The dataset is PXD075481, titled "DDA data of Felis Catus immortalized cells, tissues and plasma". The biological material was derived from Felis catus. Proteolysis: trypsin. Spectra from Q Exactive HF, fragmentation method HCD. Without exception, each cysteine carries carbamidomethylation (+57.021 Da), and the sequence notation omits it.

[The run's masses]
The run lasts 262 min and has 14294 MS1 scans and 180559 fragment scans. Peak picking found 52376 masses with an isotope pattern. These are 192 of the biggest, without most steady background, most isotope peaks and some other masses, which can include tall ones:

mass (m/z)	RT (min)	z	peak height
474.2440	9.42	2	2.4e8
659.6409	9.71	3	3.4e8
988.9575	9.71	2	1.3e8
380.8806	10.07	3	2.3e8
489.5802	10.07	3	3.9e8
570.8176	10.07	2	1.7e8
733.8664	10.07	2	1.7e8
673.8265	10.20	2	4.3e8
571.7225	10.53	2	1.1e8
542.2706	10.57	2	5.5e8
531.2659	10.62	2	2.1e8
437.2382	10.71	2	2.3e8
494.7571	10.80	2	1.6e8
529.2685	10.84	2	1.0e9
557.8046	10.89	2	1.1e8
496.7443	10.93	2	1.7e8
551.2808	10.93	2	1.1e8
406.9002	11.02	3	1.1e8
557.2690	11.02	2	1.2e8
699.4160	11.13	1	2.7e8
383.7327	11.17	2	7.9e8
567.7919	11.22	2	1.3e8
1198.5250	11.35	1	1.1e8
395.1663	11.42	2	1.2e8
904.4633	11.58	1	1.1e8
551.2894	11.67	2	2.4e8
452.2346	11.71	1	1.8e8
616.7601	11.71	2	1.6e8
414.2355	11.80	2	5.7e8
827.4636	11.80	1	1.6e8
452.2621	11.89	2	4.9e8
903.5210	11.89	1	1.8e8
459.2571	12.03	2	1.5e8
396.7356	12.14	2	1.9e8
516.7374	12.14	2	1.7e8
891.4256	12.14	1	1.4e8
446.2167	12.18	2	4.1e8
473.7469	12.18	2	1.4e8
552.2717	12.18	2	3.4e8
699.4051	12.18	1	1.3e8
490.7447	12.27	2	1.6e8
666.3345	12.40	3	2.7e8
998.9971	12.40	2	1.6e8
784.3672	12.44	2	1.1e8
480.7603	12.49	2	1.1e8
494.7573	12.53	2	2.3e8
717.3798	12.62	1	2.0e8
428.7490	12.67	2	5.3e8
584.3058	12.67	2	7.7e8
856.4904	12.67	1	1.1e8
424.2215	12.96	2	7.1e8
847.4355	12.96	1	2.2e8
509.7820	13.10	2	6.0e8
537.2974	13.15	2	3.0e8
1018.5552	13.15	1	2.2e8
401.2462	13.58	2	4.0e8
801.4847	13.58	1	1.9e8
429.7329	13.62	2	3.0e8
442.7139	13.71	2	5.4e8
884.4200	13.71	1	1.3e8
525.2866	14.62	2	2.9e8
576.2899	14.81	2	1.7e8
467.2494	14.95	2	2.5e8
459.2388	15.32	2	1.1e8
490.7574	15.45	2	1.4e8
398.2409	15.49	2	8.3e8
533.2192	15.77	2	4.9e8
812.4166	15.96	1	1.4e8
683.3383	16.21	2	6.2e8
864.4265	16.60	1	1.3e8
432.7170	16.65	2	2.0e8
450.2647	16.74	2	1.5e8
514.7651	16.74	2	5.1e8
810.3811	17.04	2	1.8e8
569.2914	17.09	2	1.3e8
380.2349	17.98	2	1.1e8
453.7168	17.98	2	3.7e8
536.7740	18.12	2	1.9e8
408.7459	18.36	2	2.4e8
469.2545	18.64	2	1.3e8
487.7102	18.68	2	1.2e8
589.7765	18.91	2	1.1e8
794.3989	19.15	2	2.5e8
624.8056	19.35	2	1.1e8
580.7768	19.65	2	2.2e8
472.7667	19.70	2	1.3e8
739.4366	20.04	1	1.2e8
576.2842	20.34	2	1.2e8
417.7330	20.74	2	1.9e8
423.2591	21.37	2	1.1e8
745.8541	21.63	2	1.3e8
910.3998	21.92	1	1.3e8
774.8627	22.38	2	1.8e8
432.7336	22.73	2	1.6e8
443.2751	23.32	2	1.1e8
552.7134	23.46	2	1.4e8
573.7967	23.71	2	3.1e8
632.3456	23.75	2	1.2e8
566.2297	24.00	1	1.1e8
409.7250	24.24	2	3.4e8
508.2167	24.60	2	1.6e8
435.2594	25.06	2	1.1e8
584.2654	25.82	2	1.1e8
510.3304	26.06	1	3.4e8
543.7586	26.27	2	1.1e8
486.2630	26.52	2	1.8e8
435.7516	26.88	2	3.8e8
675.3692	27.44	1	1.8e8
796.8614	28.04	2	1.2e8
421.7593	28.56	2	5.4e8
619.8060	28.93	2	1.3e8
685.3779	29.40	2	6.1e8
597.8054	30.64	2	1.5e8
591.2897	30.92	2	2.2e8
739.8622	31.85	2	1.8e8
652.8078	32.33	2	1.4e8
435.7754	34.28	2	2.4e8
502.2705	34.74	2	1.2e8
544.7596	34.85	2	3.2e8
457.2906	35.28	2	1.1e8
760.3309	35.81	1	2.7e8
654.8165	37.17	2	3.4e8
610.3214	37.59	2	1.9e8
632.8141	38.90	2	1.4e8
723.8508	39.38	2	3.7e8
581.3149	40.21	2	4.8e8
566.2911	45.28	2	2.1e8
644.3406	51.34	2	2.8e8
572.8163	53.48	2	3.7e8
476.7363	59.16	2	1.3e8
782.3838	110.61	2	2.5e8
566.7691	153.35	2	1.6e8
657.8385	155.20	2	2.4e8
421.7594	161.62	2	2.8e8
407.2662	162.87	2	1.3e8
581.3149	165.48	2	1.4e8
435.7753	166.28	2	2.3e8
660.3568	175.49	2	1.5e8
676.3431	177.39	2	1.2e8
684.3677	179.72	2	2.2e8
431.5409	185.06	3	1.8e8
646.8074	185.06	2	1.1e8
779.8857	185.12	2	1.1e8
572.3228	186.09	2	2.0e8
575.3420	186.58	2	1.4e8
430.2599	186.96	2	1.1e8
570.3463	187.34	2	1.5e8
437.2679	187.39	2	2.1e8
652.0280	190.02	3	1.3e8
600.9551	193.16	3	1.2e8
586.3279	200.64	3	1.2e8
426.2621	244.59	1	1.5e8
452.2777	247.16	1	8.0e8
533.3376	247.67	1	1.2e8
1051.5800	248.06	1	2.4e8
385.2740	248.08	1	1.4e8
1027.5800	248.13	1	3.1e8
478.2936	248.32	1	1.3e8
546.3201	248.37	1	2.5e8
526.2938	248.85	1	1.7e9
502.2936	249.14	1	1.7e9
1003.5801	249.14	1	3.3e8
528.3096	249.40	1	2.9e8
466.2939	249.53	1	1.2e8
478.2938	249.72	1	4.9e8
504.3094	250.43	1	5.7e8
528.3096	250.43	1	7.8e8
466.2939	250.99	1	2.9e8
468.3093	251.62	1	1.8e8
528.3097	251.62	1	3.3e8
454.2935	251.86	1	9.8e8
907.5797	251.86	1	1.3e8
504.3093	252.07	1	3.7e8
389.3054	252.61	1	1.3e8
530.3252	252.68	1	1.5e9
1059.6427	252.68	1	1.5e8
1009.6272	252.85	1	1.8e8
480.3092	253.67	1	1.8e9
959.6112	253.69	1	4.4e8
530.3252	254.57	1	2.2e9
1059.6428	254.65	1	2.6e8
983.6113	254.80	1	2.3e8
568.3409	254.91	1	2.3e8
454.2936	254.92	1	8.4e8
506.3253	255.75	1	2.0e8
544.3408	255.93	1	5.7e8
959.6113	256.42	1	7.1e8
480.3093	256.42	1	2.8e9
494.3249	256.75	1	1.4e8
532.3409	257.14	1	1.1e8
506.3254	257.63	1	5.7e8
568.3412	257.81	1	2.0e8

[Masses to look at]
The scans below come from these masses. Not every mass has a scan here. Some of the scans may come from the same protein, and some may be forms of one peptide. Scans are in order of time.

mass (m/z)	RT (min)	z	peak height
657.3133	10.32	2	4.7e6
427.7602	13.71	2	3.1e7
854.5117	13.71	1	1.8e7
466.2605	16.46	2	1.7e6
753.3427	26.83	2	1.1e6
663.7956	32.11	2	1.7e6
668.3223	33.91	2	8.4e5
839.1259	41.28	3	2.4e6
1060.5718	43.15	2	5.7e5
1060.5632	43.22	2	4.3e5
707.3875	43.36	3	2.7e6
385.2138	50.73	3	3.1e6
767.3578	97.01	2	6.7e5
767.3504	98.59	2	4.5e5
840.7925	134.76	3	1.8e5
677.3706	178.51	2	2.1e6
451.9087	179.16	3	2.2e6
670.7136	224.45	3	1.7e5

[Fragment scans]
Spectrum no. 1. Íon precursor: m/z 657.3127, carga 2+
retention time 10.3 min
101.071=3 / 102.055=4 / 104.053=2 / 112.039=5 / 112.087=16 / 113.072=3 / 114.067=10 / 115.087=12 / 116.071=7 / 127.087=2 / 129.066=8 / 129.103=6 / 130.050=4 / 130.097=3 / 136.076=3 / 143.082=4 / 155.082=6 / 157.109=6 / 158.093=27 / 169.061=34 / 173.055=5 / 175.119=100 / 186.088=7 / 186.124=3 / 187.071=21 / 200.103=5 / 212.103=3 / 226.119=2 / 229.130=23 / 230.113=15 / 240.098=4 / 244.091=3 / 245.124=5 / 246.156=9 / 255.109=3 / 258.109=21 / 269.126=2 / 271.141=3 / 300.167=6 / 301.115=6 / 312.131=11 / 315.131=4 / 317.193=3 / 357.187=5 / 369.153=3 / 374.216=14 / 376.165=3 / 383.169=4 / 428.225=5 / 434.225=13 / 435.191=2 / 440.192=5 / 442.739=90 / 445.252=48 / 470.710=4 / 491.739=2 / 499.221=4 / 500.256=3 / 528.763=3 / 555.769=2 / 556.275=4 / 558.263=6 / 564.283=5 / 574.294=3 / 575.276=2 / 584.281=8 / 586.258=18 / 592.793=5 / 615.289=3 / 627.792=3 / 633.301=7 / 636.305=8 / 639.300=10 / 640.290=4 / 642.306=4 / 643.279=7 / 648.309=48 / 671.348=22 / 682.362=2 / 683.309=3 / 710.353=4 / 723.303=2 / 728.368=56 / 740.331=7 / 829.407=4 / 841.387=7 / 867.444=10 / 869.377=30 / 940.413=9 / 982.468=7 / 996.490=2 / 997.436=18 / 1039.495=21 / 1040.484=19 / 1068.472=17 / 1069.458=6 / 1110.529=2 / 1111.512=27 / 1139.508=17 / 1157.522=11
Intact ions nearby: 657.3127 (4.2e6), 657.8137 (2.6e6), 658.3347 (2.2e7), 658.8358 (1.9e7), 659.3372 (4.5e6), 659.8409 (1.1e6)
Match: (+42.01)-SGAGDRGPEAGAAR [very high]
Peak identities:
* 175.119 = y1
* 246.156 = y2
* 317.193 = y3
* 374.216 = y4
* 445.252 = y5
* 574.294 = y6
* 671.348 = y7
* 728.368 = y8
* 442.739 = y9^2
* 500.256 = y10^2
* 528.763 = y11^2
* 564.283 = y12^2
* 592.793 = y13^2
* 130.050 = b1
* 187.071 = b2
* 258.109 = b3
* 315.131 = b4
* 586.258 = b6
* 643.279 = b7
* 740.331 = b8
* 869.377 = b9
* 435.191 = b9^2
* 940.413 = b10
* 470.710 = b10^2
* 997.436 = b11
* 499.221 = b11^2
* 1068.472 = b12
* 1139.508 = b13
* 157.109 = y1-H2O
* 158.093 = y1-NH3
* 229.130 = y2-NH3
* 300.167 = y3-NH3
* 357.187 = y4-NH3
* 428.225 = y5-NH3
* 710.353 = y8-H2O
* 867.444 = y9-NH3
* 434.225 = y9-NH3^2
* 982.468 = y10-NH3
* 491.739 = y10-NH3^2
* 1039.495 = y11-NH3
* 1110.529 = y12-NH3
* 555.769 = y12-NH3^2
* 584.281 = y13-NH3^2
* 169.061 = b2-H2O
* 240.098 = b3-H2O
* 723.303 = b8-NH3
* 102.055 = a1
* 230.113 = a3
* 558.263 = a6
* 615.289 = a7
* 1040.484 = a12
* 1111.512 = a13
* 648.309 = p-H2O^2
* 101.071 = internal GA-CO
* 115.087 = internal AA-CO
* 127.087 = internal GP-CO
* 129.066 = internal GA
* 143.082 = internal AA
* 155.082 = internal GP
* 173.055 = internal GD
* 186.088 = internal GAG
* 200.103 = internal AGA
* 244.091 = internal AGD
* 271.141 = internal AGAA
* 301.115 = internal GAGD
* 112.087 = immonium R-NH3

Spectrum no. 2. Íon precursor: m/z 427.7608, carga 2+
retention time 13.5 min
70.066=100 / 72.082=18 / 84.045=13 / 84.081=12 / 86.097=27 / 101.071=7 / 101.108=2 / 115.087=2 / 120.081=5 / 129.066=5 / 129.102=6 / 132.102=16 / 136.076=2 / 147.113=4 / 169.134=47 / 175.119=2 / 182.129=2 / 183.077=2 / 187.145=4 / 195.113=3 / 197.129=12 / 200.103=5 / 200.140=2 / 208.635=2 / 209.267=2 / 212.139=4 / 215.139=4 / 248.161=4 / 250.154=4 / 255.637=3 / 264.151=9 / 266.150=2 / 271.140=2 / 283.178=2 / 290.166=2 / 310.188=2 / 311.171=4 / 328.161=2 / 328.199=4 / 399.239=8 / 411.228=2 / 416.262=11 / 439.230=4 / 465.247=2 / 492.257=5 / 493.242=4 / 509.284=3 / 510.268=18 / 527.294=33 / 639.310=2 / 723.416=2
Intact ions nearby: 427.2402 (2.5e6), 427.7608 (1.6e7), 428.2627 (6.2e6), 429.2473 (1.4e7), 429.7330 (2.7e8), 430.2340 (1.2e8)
Match: KAQAQPVL [very high]
Peak identities:
* 132.102 = y1
* 200.140 = b2
* 328.199 = b3
* 399.239 = b4
* 527.294 = b5
* 264.151 = b5^2
* 723.416 = b7
* 182.129 = b2-H2O
* 310.188 = b3-H2O
* 311.171 = b3-NH3
* 509.284 = b5-H2O
* 510.268 = b5-NH3
* 255.637 = b5-NH3^2
* 101.108 = a1
* 169.134 = internal PV-CO
* 197.129 = internal PV
* 200.103 = internal AQ
* 271.140 = internal AQA
* 328.161 = internal QAQ
* 70.066 = immonium P
* 72.082 = immonium V
* 84.045 = immonium Q-NH3
* 84.081 = immonium K-NH3
* 86.097 = immonium L/I
* 101.071 = immonium Q

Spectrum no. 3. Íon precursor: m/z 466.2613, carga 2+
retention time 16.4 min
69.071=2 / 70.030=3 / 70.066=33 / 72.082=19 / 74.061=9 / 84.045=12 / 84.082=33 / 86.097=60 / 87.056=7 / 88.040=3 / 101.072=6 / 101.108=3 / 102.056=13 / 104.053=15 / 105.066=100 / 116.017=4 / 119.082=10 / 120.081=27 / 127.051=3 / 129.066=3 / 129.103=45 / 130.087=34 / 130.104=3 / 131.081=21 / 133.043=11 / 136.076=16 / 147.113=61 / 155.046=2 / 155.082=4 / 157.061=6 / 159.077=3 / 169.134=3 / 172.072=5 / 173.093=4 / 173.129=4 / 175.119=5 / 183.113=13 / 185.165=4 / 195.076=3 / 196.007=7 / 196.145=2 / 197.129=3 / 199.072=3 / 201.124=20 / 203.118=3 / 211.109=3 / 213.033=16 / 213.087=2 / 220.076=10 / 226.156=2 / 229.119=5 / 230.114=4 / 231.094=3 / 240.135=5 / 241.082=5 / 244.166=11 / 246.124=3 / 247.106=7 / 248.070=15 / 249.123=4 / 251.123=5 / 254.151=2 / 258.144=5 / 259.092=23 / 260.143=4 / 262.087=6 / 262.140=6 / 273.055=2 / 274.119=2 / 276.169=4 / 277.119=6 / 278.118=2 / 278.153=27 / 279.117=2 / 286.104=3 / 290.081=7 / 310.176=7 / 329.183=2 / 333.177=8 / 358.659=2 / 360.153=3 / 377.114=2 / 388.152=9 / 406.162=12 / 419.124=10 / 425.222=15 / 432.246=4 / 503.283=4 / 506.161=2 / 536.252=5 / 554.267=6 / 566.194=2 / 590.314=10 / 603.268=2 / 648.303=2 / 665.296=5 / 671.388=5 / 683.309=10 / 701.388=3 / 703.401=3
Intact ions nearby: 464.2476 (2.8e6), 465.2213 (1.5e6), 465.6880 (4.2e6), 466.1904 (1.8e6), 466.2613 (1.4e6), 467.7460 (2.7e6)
Match: EVISAVADK [very high]
Peak identities:
* 147.113 = y1
* 262.140 = y2
* 333.177 = y3
* 432.246 = y4
* 503.283 = y5
* 590.314 = y6
* 703.401 = y7
* 229.119 = b2
* 129.103 = y1-H2O
* 130.087 = y1-NH3
* 211.109 = b2-H2O
* 102.056 = a1
* 201.124 = a2
* 240.135 = internal SAV-H2O
* 258.144 = internal SAV
* 329.183 = internal SAVA
* 72.082 = immonium V
* 84.045 = immonium E-H2O
* 84.082 = immonium K-NH3
* 86.097 = immonium L/I
* 88.040 = immonium D
* 101.108 = immonium K
* 130.104 = y1-H2O isotope
Likely co-fragmented peptide: SCEEFMK (2+, m/z 465.69): b2 248.070, y2 278.153, b3 377.114, y3 425.222, y4 554.267, y5 683.309

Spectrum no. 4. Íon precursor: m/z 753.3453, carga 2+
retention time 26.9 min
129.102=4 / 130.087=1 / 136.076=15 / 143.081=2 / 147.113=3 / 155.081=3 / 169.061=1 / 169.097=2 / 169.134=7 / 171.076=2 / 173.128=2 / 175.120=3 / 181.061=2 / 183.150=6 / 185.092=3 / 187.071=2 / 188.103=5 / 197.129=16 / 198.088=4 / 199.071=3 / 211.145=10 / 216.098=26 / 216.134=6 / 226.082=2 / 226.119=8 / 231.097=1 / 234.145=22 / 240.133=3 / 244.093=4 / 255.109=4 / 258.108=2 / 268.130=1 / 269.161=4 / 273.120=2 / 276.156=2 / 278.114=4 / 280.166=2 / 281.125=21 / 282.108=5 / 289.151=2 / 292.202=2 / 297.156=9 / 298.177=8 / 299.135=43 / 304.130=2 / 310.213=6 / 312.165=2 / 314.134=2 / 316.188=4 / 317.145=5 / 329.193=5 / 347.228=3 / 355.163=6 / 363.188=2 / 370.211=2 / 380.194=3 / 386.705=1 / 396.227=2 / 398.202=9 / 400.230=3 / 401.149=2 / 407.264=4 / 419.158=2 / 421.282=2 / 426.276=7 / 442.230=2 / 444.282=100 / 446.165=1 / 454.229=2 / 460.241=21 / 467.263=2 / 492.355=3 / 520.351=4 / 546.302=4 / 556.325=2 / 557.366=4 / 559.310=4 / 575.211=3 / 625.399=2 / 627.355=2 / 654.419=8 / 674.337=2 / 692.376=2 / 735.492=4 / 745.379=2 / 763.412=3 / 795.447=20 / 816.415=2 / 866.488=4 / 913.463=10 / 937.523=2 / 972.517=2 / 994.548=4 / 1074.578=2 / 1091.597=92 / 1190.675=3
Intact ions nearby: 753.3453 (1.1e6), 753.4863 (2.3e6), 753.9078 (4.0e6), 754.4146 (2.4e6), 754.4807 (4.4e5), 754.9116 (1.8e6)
Match: EGYNEPAADVPSEK [high]
Peak identities:
* 147.113 = y1
* 276.156 = y2
* 363.188 = y3
* 460.241 = y4
* 559.310 = y5
* 674.337 = y6
* 745.379 = y7
* 816.415 = y8
* 913.463 = y9
* 187.071 = b2
* 129.102 = y1-H2O
* 130.087 = y1-NH3
* 442.230 = y4-H2O
* 169.061 = b2-H2O
* 446.165 = b4-H2O
* 575.211 = b5-H2O
* 136.076 = immonium Y
Likely co-fragmented peptide: NTTVPGAAPAAGVAPGR (2+, m/z 753.91): y1 175.120, b2 216.098, b3 317.145, y3 329.193, y4 400.230, y6 556.325, y7 627.355, y9 795.447, y10 866.488, y11 937.523, y12 994.548, y13 1091.597, y14 1190.675

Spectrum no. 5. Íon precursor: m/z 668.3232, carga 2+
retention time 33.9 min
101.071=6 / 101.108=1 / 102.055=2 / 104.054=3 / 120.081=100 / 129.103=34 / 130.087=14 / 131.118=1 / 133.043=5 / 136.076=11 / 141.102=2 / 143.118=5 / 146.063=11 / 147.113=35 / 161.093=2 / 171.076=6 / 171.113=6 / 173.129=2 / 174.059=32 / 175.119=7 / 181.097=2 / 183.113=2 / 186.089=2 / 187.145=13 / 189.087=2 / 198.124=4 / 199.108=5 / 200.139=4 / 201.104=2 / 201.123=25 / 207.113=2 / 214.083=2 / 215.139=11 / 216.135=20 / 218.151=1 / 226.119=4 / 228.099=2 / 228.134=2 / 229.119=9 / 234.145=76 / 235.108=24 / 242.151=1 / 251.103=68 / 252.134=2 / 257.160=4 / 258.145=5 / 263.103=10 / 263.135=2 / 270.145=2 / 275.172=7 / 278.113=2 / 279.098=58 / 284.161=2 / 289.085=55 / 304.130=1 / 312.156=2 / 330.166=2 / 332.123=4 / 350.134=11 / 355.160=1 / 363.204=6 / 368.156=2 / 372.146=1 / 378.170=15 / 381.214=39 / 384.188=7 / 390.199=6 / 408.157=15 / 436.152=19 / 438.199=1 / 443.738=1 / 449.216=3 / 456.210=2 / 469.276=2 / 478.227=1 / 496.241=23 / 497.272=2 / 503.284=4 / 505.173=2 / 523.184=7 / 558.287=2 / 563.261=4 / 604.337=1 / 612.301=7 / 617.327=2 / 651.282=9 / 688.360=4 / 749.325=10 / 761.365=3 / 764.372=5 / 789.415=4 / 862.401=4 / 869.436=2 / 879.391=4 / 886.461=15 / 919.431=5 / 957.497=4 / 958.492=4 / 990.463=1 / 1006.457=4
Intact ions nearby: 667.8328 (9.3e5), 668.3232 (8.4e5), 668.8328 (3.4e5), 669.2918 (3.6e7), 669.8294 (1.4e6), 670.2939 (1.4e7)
Match: DLTSGLGENACAK [high]
Peak identities:
* 147.113 = y1
* 218.151 = y2
* 449.216 = y4
* 563.261 = y5
* 749.325 = y7
* 862.401 = y8
* 919.431 = y9
* 1006.457 = y10
* 229.119 = b2
* 330.166 = b3
* 129.103 = y1-H2O
* 130.087 = y1-NH3
* 200.139 = y2-H2O
* 312.156 = b3-H2O
* 456.210 = b5-H2O
* 201.123 = a2
* 101.108 = immonium K
* 102.055 = immonium E
* 133.043 = immonium C(cam)
Likely co-fragmented peptide: DYVAPTANLDQK (2+, m/z 667.83): y2 275.172, b2 279.098, y3 390.199, y4 503.284, y5 617.327, y6 688.360, y7 789.415, y8 886.461, y9 957.497

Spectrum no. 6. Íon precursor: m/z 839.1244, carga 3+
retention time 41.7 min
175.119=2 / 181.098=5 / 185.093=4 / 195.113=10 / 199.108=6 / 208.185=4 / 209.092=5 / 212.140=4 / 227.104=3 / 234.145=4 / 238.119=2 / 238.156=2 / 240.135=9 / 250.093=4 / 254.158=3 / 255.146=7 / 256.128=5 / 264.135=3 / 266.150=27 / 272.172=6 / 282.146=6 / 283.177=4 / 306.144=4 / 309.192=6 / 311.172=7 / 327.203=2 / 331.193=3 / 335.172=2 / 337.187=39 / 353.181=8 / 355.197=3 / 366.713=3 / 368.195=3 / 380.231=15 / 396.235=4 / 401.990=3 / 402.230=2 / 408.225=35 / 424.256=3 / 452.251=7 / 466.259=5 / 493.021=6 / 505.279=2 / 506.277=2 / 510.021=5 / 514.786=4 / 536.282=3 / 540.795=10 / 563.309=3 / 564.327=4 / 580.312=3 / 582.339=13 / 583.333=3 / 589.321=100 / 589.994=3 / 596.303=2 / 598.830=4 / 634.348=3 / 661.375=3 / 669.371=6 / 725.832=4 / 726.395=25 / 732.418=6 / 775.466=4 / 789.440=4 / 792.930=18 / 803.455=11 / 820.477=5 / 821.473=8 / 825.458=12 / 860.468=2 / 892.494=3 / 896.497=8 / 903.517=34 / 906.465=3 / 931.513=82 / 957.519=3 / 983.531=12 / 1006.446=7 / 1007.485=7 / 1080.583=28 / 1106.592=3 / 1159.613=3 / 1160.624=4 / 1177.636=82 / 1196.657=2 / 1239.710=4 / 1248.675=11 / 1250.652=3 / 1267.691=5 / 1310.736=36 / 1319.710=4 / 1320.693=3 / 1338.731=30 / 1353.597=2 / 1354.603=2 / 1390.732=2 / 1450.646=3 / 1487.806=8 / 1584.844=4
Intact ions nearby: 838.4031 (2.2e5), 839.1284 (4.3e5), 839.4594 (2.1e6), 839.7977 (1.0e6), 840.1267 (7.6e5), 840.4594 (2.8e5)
Match: AAPRPAPAAQPPAAAPPSAVGSPAAAPR [very high]
Peak identities:
* 175.119 = y1
* 272.172 = y2
* 582.339 = y6
* 669.371 = y7
* 726.395 = y8
* 825.458 = y9
* 896.497 = y10
* 983.531 = y11
* 1080.583 = y12
* 540.795 = y12^2
* 1177.636 = y13
* 589.321 = y13^2
* 1248.675 = y14
* 1319.710 = y15
* 1390.732 = y16
* 1487.806 = y17
* 1584.844 = y18
* 792.930 = y18^2
* 240.135 = b3
* 396.235 = b4
* 564.327 = b6
* 661.375 = b7
* 331.193 = b7^2
* 732.418 = b8
* 366.713 = b8^2
* 803.455 = b9
* 402.230 = b9^2
* 931.513 = b10
* 466.259 = b10^2
* 514.786 = b11^2
* 563.309 = b12^2
* 1196.657 = b13
* 598.830 = b13^2
* 1267.691 = b14
* 634.348 = b14^2
* 1338.731 = b15
* 255.146 = y2-NH3
* 1159.613 = y13-H2O
* 580.312 = y13-H2O^2
* 506.277 = b11-NH3^2
* 1250.652 = b14-NH3
* 212.140 = a3
* 903.517 = a10
* 1310.736 = a15
* 185.093 = internal PS
* 195.113 = internal PP
* 238.119 = internal PSA-H2O
* 256.128 = internal PSA
* 264.135 = internal PPS-H2O
* 266.150 = internal PAP
* 282.146 = internal PPS
* 311.172 = internal APAA
* 337.187 = internal PAPA
* 353.181 = internal APPS
* 355.197 = internal PSAV
* 368.195 = internal PAAQ
* 408.225 = internal PAPAA
* 452.251 = internal PPSAV
* 505.279 = internal PPAAAP
* 536.282 = internal PAPAAQ
* 1160.624 = y13-H2O isotope

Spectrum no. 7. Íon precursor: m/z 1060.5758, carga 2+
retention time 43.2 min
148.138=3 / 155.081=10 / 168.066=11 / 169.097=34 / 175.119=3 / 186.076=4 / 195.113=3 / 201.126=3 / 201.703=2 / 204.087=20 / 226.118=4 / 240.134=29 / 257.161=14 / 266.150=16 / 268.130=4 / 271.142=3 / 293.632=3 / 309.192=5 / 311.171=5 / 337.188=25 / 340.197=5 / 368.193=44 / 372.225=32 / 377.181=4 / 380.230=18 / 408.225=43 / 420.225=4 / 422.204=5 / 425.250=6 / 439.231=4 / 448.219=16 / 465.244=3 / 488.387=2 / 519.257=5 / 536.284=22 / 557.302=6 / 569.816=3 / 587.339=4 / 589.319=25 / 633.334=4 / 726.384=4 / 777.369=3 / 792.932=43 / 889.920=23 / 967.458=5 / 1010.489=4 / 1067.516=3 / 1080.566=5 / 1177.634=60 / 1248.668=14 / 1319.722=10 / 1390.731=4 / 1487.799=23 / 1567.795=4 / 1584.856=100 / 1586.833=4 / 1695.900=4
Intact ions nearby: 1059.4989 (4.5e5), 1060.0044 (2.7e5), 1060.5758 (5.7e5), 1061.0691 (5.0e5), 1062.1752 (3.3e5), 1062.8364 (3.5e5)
Compared with scan 6, the neutral mass is about 395.21 Da lighter. Recurring here: scan 6's y13, y13^2, y14, y15, y16, y17, y18 and y18^2.
Match: PAPAAQPPAAAPPSAVGSPAAAPR [very high]
Peak identities:
* 175.119 = y1
* 726.384 = y8
* 1080.566 = y12
* 1177.634 = y13
* 589.319 = y13^2
* 1248.668 = y14
* 1319.722 = y15
* 1390.731 = y16
* 1487.799 = y17
* 1584.856 = y18
* 792.932 = y18^2
* 169.097 = b2
* 266.150 = b3
* 337.188 = b4
* 408.225 = b5
* 536.284 = b6
* 633.334 = b7
* 1695.900 = y19-NH3
* 519.257 = b6-NH3
* 309.192 = a4
* 380.230 = a5
* 195.113 = internal PP
* 226.118 = internal QP
* 240.134 = internal APA
* 271.142 = internal AAQ
* 311.171 = internal APAA
* 368.193 = internal PAAQ
* 465.244 = internal PAAQP

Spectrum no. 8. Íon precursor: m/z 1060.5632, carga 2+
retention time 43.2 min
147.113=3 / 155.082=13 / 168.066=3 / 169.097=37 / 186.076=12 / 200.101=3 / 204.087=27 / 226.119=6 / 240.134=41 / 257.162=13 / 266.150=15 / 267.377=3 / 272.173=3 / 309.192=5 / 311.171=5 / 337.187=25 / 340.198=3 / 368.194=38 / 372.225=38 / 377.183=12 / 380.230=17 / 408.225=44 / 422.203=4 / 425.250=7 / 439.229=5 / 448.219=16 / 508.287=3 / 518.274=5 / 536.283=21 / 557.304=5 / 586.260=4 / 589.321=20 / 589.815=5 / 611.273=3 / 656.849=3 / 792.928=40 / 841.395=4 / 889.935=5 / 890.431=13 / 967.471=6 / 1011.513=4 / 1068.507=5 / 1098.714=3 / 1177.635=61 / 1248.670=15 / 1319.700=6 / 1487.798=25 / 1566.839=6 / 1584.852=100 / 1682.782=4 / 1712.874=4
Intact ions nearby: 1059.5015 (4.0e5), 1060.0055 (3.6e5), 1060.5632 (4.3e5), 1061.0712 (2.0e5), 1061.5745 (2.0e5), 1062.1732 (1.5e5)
Same precursor as scan 7 and at about the same time. Recurring here: that scan's b6, y13, y13^2, y14, y15, y17, y18 and y18^2.
Match: PAPAAQPPAAAPPSAVGSPAAAPR [high]
Peak identities:
* 272.173 = y2
* 1177.635 = y13
* 589.321 = y13^2
* 1248.670 = y14
* 1319.700 = y15
* 1487.798 = y17
* 1584.852 = y18
* 792.928 = y18^2
* 169.097 = b2
* 266.150 = b3
* 337.187 = b4
* 408.225 = b5
* 536.283 = b6
* 1566.839 = y18-H2O
* 518.274 = b6-H2O
* 309.192 = a4
* 380.230 = a5
* 508.287 = a6
* 226.119 = internal QP
* 240.134 = internal APA
* 311.171 = internal APAA
* 368.194 = internal PAAQ

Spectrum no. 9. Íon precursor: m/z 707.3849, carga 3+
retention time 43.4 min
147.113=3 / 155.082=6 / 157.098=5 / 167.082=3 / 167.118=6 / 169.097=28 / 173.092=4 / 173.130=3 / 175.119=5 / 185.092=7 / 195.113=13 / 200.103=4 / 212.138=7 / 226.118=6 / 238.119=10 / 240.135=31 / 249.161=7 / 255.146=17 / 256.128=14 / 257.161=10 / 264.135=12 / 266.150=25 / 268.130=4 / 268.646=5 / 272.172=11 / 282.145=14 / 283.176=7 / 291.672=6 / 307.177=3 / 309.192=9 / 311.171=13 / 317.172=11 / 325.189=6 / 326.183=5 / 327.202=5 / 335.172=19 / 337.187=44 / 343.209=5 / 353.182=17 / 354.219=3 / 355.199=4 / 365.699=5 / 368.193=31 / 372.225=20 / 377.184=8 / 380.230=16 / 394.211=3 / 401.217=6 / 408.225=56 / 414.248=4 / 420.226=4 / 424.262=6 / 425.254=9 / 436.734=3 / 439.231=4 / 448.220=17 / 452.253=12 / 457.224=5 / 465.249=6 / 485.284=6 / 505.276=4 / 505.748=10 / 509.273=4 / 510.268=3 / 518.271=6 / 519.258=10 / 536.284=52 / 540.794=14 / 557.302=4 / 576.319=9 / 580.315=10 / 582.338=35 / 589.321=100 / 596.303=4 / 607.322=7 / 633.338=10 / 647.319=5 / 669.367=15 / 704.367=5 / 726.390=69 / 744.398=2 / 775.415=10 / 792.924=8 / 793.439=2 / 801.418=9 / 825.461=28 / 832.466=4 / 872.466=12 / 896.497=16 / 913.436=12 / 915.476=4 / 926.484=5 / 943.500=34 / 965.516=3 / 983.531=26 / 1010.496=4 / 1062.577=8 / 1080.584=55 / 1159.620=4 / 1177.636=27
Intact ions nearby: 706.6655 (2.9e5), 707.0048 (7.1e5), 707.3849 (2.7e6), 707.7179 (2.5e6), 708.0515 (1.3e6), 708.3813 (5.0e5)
Same neutral mass as scan 7, in a different charge state and at about the same time. Recurring here: that scan's b6, b7, y1, y8, y12, y13, y13^2 and y18^2.
Match: PAPAAQPPAAAPPSAVGSPAAAPR [very high]
Peak identities:
* 175.119 = y1
* 272.172 = y2
* 343.209 = y3
* 414.248 = y4
* 485.284 = y5
* 582.338 = y6
* 291.672 = y6^2
* 669.367 = y7
* 726.390 = y8
* 825.461 = y9
* 896.497 = y10
* 983.531 = y11
* 1080.584 = y12
* 540.794 = y12^2
* 1177.636 = y13
* 589.321 = y13^2
* 744.398 = y17^2
* 792.924 = y18^2
* 169.097 = b2
* 266.150 = b3
* 337.187 = b4
* 408.225 = b5
* 536.284 = b6
* 633.338 = b7
* 801.418 = b9
* 872.466 = b10
* 943.500 = b11
* 255.146 = y2-NH3
* 326.183 = y3-NH3
* 965.516 = y11-H2O
* 1062.577 = y12-H2O
* 1159.620 = y13-H2O
* 580.315 = y13-H2O^2
* 518.271 = b6-H2O
* 519.258 = b6-NH3
* 309.192 = a4
* 380.230 = a5
* 157.098 = internal VG
* 167.082 = internal PS-H2O
* 167.118 = internal PP-CO
* 185.092 = internal PS
* 195.113 = internal PP
* 200.103 = internal AQ
* 226.118 = internal QP
* 238.119 = internal PSA-H2O
* 240.135 = internal APA
* 256.128 = internal PSA
* 264.135 = internal PPS-H2O
* 282.145 = internal PPS
* 311.171 = internal APAA
* 353.182 = internal APPS
* 355.199 = internal PSAV
* 368.193 = internal PAAQ
* 394.211 = internal AQPP
* 452.253 = internal PPSAV
* 465.249 = internal PAAQP
* 505.276 = internal PPAAAP
* 509.273 = internal PPSAVG

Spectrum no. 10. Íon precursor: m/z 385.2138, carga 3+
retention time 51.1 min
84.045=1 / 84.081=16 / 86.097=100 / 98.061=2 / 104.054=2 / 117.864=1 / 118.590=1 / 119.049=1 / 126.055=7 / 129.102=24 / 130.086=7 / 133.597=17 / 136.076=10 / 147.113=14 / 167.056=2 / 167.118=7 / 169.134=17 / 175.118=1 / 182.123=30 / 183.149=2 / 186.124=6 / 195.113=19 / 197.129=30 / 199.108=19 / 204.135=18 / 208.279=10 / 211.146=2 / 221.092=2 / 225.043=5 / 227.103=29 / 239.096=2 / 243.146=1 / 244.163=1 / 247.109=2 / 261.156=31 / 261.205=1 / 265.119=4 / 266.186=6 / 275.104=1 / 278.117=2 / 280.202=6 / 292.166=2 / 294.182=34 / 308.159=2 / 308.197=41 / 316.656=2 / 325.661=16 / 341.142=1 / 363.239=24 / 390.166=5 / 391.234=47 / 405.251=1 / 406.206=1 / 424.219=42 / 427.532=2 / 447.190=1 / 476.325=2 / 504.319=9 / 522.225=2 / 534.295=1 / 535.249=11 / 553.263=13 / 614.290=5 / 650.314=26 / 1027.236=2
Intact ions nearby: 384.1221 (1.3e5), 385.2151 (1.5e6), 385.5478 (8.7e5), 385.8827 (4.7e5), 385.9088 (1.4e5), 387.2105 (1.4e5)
Match: PVPPLPEYGGK [very high]
Peak identities:
* 147.113 = y1
* 204.135 = y2
* 261.156 = y3
* 424.219 = y4
* 553.263 = y5
* 650.314 = y6
* 325.661 = y6^2
* 197.129 = b2
* 294.182 = b3
* 391.234 = b4
* 504.319 = b5
* 129.102 = y1-H2O
* 130.086 = y1-NH3
* 186.124 = y2-H2O
* 243.146 = y3-H2O
* 406.206 = y4-H2O
* 535.249 = y5-H2O
* 316.656 = y6-H2O^2
* 169.134 = a2
* 266.186 = a3
* 363.239 = a4
* 476.325 = a5
* 167.118 = internal PP-CO
* 183.149 = internal PL-CO
* 195.113 = internal PP
* 199.108 = internal PE-CO
* 211.146 = internal PL
* 221.092 = internal YG
* 227.103 = internal PE
* 308.197 = internal PPL
* 390.166 = internal PEY
* 405.251 = internal PPLP
* 447.190 = internal PEYG
* 534.295 = internal PPLPE
* 84.045 = immonium E-H2O
* 84.081 = immonium K-NH3
* 86.097 = immonium L/I
* 136.076 = immonium Y

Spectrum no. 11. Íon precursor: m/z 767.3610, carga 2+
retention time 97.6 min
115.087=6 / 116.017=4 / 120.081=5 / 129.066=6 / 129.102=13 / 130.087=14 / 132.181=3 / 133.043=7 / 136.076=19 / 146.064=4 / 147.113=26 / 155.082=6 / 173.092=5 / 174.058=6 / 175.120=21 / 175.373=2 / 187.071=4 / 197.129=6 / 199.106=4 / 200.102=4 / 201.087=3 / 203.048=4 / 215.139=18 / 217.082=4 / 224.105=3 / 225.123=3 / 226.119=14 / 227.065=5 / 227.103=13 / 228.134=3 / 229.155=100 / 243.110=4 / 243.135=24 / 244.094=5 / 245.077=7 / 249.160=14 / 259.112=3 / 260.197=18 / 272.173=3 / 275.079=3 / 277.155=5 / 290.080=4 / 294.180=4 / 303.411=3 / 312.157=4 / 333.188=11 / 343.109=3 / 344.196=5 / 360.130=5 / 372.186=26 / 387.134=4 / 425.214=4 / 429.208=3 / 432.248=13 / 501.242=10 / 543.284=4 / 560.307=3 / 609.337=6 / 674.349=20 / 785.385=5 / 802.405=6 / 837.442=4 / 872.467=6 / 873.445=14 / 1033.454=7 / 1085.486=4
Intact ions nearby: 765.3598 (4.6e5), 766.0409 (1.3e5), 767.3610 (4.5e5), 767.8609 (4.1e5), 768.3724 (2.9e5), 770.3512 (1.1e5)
Match: (-17.03)-QFLECAQNQGDLK [very high]
Peak identities:
* 147.113 = y1
* 260.197 = y2
* 432.248 = y4
* 560.307 = y5
* 674.349 = y6
* 802.405 = y7
* 873.445 = y8
* 259.112 = b2
* 372.186 = b3
* 501.242 = b4
* 129.102 = y1-H2O
* 130.087 = y1-NH3
* 543.284 = y5-NH3
* 785.385 = y7-NH3
* 344.196 = a3
* 120.081 = immonium F
* 133.043 = immonium C(cam)

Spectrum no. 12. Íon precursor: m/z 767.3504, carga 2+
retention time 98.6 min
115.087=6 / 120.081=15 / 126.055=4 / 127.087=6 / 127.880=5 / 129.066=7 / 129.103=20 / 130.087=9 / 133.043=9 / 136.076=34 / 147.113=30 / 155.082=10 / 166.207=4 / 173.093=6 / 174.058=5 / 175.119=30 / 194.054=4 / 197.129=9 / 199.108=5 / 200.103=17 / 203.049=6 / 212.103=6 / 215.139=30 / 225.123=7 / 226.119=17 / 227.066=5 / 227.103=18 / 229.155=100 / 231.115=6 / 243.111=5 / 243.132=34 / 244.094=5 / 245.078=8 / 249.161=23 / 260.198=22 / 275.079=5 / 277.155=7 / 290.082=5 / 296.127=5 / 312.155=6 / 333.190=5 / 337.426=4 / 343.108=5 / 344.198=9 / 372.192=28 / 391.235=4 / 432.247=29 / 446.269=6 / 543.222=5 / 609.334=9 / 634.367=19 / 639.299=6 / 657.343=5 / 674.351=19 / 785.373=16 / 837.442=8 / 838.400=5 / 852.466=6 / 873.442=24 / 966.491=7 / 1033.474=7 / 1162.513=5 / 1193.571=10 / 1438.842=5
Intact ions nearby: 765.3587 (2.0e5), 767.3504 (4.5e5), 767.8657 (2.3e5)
The same precursor as scan 11. Shared peaks include that scan's b3, y1, y2, y4, y6 and y8.
Match: (-17.03)-QFLECAQNQGDLK [very high]
Peak identities:
* 147.113 = y1
* 260.198 = y2
* 432.247 = y4
* 674.351 = y6
* 873.442 = y8
* 1033.474 = y9
* 1162.513 = y10
* 372.192 = b3
* 129.103 = y1-H2O
* 130.087 = y1-NH3
* 785.373 = y7-NH3
* 231.115 = a2
* 344.198 = a3
* 120.081 = immonium F
* 133.043 = immonium C(cam)

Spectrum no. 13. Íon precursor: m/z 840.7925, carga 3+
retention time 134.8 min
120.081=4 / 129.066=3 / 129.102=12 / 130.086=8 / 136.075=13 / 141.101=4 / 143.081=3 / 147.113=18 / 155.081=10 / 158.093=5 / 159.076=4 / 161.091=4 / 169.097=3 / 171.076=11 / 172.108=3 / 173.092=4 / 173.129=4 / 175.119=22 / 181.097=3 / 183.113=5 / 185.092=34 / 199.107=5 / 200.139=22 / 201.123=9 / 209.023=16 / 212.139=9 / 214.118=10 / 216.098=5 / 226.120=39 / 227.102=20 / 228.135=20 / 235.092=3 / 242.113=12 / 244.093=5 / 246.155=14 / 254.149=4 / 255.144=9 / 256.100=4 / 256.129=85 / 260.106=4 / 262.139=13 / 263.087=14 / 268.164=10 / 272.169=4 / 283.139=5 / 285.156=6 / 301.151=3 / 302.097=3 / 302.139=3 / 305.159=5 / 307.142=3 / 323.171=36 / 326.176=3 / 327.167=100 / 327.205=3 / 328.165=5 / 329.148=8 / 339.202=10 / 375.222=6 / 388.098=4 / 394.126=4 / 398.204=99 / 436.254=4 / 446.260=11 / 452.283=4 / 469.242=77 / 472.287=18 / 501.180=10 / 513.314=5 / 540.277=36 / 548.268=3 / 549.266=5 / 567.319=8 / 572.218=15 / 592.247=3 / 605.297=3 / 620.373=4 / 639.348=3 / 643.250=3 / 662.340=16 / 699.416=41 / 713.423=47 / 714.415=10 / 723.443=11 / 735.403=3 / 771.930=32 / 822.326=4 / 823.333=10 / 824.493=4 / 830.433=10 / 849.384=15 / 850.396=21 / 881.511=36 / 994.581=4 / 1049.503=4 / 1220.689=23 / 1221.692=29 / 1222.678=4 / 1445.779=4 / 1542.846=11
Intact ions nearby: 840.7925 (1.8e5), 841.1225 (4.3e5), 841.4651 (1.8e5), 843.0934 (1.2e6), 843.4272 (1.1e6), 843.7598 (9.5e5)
Match: (+42.01)-AAAAAAAVGGPQPPQPELPAPGLALDK [very high]
Peak identities:
* 147.113 = y1
* 262.139 = y2
* 375.222 = y3
* 446.260 = y4
* 713.423 = y7
* 881.511 = y9
* 994.581 = y10
* 1220.689 = y12
* 1542.846 = y15
* 771.930 = y15^2
* 185.092 = b2
* 256.129 = b3
* 327.167 = b4
* 398.204 = b5
* 469.242 = b6
* 540.277 = b7
* 639.348 = b8
* 129.102 = y1-H2O
* 130.086 = y1-NH3
* 228.135 = a3
* 141.101 = internal PA-CO
* 143.081 = internal AA
* 155.081 = internal GP
* 169.097 = internal PA
* 199.107 = internal PE-CO
* 214.118 = internal AAA
* 226.120 = internal PQ
* 227.102 = internal PE
* 268.164 = internal PGL
* 283.139 = internal GPQ
* 285.156 = internal AAAA
* 323.171 = internal PQP
* 339.202 = internal APGL
* 436.254 = internal PAPGL
* 549.266 = internal PPQPE
* 1221.692 = y12 isotope

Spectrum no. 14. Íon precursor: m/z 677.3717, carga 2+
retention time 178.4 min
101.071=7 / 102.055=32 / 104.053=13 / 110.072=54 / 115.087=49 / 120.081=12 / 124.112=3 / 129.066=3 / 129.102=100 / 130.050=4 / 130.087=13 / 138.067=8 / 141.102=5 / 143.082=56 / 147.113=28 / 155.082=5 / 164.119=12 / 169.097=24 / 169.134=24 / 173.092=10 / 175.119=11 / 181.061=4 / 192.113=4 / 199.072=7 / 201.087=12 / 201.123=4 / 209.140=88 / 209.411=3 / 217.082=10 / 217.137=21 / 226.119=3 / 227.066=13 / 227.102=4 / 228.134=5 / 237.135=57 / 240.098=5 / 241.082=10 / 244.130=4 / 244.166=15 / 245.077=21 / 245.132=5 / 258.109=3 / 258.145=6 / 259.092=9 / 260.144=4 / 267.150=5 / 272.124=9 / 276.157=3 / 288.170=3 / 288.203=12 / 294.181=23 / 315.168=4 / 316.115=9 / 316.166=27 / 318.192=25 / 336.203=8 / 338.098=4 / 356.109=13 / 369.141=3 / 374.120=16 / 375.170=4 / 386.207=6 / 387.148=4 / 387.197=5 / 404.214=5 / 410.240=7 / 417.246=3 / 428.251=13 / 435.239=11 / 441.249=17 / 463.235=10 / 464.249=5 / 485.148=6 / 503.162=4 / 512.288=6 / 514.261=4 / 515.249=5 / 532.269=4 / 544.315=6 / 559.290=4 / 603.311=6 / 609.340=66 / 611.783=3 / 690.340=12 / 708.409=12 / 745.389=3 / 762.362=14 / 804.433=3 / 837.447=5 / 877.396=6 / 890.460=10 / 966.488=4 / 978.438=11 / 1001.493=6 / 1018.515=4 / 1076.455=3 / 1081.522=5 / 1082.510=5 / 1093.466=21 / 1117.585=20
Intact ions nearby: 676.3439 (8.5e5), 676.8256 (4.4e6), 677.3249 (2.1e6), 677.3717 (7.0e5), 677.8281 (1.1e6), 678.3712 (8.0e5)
Match: HVVQSISAQQEK [high]
Peak identities:
* 147.113 = y1
* 276.157 = y2
* 404.214 = y3
* 532.269 = y4
* 603.311 = y5
* 690.340 = y6
* 890.460 = y8
* 1018.515 = y9
* 1117.585 = y10
* 559.290 = y10^2
* 237.135 = b2
* 336.203 = b3
* 129.102 = y1-H2O
* 130.087 = y1-NH3
* 258.145 = y2-H2O
* 386.207 = y3-H2O
* 514.261 = y4-H2O
* 515.249 = y4-NH3
* 1001.493 = y9-NH3
* 318.192 = b3-H2O
* 804.433 = b8-H2O
* 209.140 = a2
* 315.168 = internal VQS
* 428.251 = internal VQSI
* 101.071 = immonium Q
* 102.055 = immonium E
* 110.072 = immonium H
Likely co-fragmented peptide: AAEDEEVPAFFK (2+, m/z 676.82): b2 143.082, b3 272.124, y2 294.181, b4 387.148, y3 441.249, y4 512.288, y5 609.340, y6 708.409, y7 837.447, y8 966.488, y9 1081.522

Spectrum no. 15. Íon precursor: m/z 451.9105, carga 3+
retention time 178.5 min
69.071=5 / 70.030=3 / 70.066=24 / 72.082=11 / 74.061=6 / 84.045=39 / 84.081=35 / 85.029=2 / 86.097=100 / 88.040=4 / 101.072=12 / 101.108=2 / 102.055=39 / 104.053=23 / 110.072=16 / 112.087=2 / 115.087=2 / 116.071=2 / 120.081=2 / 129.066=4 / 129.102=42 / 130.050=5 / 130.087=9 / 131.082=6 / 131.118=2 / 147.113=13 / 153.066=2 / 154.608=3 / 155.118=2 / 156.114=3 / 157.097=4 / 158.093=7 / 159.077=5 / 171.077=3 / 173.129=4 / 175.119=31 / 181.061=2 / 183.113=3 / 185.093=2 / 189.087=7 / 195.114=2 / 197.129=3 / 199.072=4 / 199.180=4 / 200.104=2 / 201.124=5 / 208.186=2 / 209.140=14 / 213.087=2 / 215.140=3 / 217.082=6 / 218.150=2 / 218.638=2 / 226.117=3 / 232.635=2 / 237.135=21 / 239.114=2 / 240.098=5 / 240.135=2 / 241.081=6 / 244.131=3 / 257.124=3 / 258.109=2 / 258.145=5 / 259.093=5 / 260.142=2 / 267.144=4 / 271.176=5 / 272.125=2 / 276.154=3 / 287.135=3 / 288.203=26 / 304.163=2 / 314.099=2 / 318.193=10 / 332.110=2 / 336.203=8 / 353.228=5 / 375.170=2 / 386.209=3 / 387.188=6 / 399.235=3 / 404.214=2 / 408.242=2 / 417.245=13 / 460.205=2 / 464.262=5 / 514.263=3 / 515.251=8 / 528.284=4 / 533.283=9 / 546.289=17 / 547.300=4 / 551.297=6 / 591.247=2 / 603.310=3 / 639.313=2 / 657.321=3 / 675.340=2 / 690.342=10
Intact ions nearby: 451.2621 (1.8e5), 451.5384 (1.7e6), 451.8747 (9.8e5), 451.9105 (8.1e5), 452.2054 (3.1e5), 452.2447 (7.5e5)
Same neutral mass as scan 14, at another charge and at about the same time. The peaks in common include that scan's b2, b3, y1, y2, y3, y5 and y6.
Match: HVVQSISAQQEK [very high]
Peak identities:
* 147.113 = y1
* 74.061 = y1^2
* 276.154 = y2
* 404.214 = y3
* 603.310 = y5
* 690.342 = y6
* 237.135 = b2
* 336.203 = b3
* 464.262 = b4
* 232.635 = b4^2
* 551.297 = b5
* 129.102 = y1-H2O
* 130.087 = y1-NH3
* 258.145 = y2-H2O
* 387.188 = y3-NH3
* 514.263 = y4-H2O
* 515.251 = y4-NH3
* 318.193 = b3-H2O
* 533.283 = b5-H2O
* 267.144 = b5-H2O^2
* 209.140 = a2
* 287.135 = internal SAQ
* 72.082 = immonium V
* 84.045 = immonium E-H2O
* 84.081 = immonium K-NH3
* 86.097 = immonium L/I
* 101.072 = immonium Q
* 101.108 = immonium K
* 102.055 = immonium E
* 110.072 = immonium H

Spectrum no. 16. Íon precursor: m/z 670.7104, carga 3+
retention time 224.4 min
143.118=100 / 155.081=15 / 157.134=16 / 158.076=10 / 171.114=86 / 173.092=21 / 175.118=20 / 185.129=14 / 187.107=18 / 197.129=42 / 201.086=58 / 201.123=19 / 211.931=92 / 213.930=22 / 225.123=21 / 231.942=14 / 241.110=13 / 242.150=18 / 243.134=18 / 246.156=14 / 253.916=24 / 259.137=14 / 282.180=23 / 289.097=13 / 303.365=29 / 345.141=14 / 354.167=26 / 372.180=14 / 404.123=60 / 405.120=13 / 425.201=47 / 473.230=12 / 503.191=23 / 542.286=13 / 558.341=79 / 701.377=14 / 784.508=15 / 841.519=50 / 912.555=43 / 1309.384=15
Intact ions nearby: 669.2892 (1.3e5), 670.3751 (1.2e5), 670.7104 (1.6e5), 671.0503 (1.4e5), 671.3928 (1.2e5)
Match: AESPGAALSVDVAGLLAQLAR isolated at M+1 [high]
Peak identities:
* 175.118 = y1
* 246.156 = y2
* 558.341 = y5
* 784.508 = y7
* 841.519 = y8
* 912.555 = y9
* 201.086 = b2
* 173.092 = a2
* 242.150 = internal AGL

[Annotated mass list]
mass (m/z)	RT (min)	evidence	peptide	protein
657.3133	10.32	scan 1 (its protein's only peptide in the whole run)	(+42.01)-SGAGDRGPEAGAAR	ESYT2 (rests on one peptide)
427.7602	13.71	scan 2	KAQAQPVL	ATP5PB
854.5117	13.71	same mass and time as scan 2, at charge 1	KAQAQPVL	ATP5PB
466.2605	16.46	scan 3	EVISAVADK	RAPGEF4
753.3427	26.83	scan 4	EGYNEPAADVPSEK	UBR3
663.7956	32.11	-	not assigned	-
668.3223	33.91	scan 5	DLTSGLGENACAK	UBR3
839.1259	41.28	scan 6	AAPRPAPAAQPPAAAPPSAVGSPAAAPR	CHCHD2
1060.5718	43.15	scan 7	PAPAAQPPAAAPPSAVGSPAAAPR	CHCHD2
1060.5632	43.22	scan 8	PAPAAQPPAAAPPSAVGSPAAAPR	CHCHD2
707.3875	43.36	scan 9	PAPAAQPPAAAPPSAVGSPAAAPR	CHCHD2
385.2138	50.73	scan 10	PVPPLPEYGGK	ATP5PB
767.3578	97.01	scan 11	(-17.03)-QFLECAQNQGDLK	CHCHD2
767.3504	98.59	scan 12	(-17.03)-QFLECAQNQGDLK	CHCHD2
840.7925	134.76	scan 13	(+42.01)-AAAAAAAVGGPQPPQPELPAPGLALDK	UBR3
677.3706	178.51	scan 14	HVVQSISAQQEK	ATP5PB
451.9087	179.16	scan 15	HVVQSISAQQEK	ATP5PB
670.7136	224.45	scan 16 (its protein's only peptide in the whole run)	AESPGAALSVDVAGLLAQLAR isolated at M+1	ESYT2 (rests on one peptide)

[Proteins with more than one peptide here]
- Scans 1 and 16: 2 peptides of Extended synaptotagmin 2 (ESYT2, A0ABI7VRF6). These scans cover residues 2-36 of its 898 residues.
- Scans 2, 10, 14 and 15: 3 peptides of ATP synthase subunit b (ATP5PB, A0ABI7Z181). These scans cover residues 73-83, 252-263 and 279-286 of its 286 residues.
- Scans 4, 5 and 13: 3 peptides of E3 ubiquitin-protein ligase (UBR3, A0ABI7ZN83). These scans cover residues 2-28, 223-236 and 278-290 of its 1900 residues.
- Scans 6, 7, 8, 9, 11 and 12: 3 peptides of CHCH domain-containing protein (CHCHD2, A0ABI7XXQ6). These scans cover residues 24-51 and 122-134 of its 153 residues.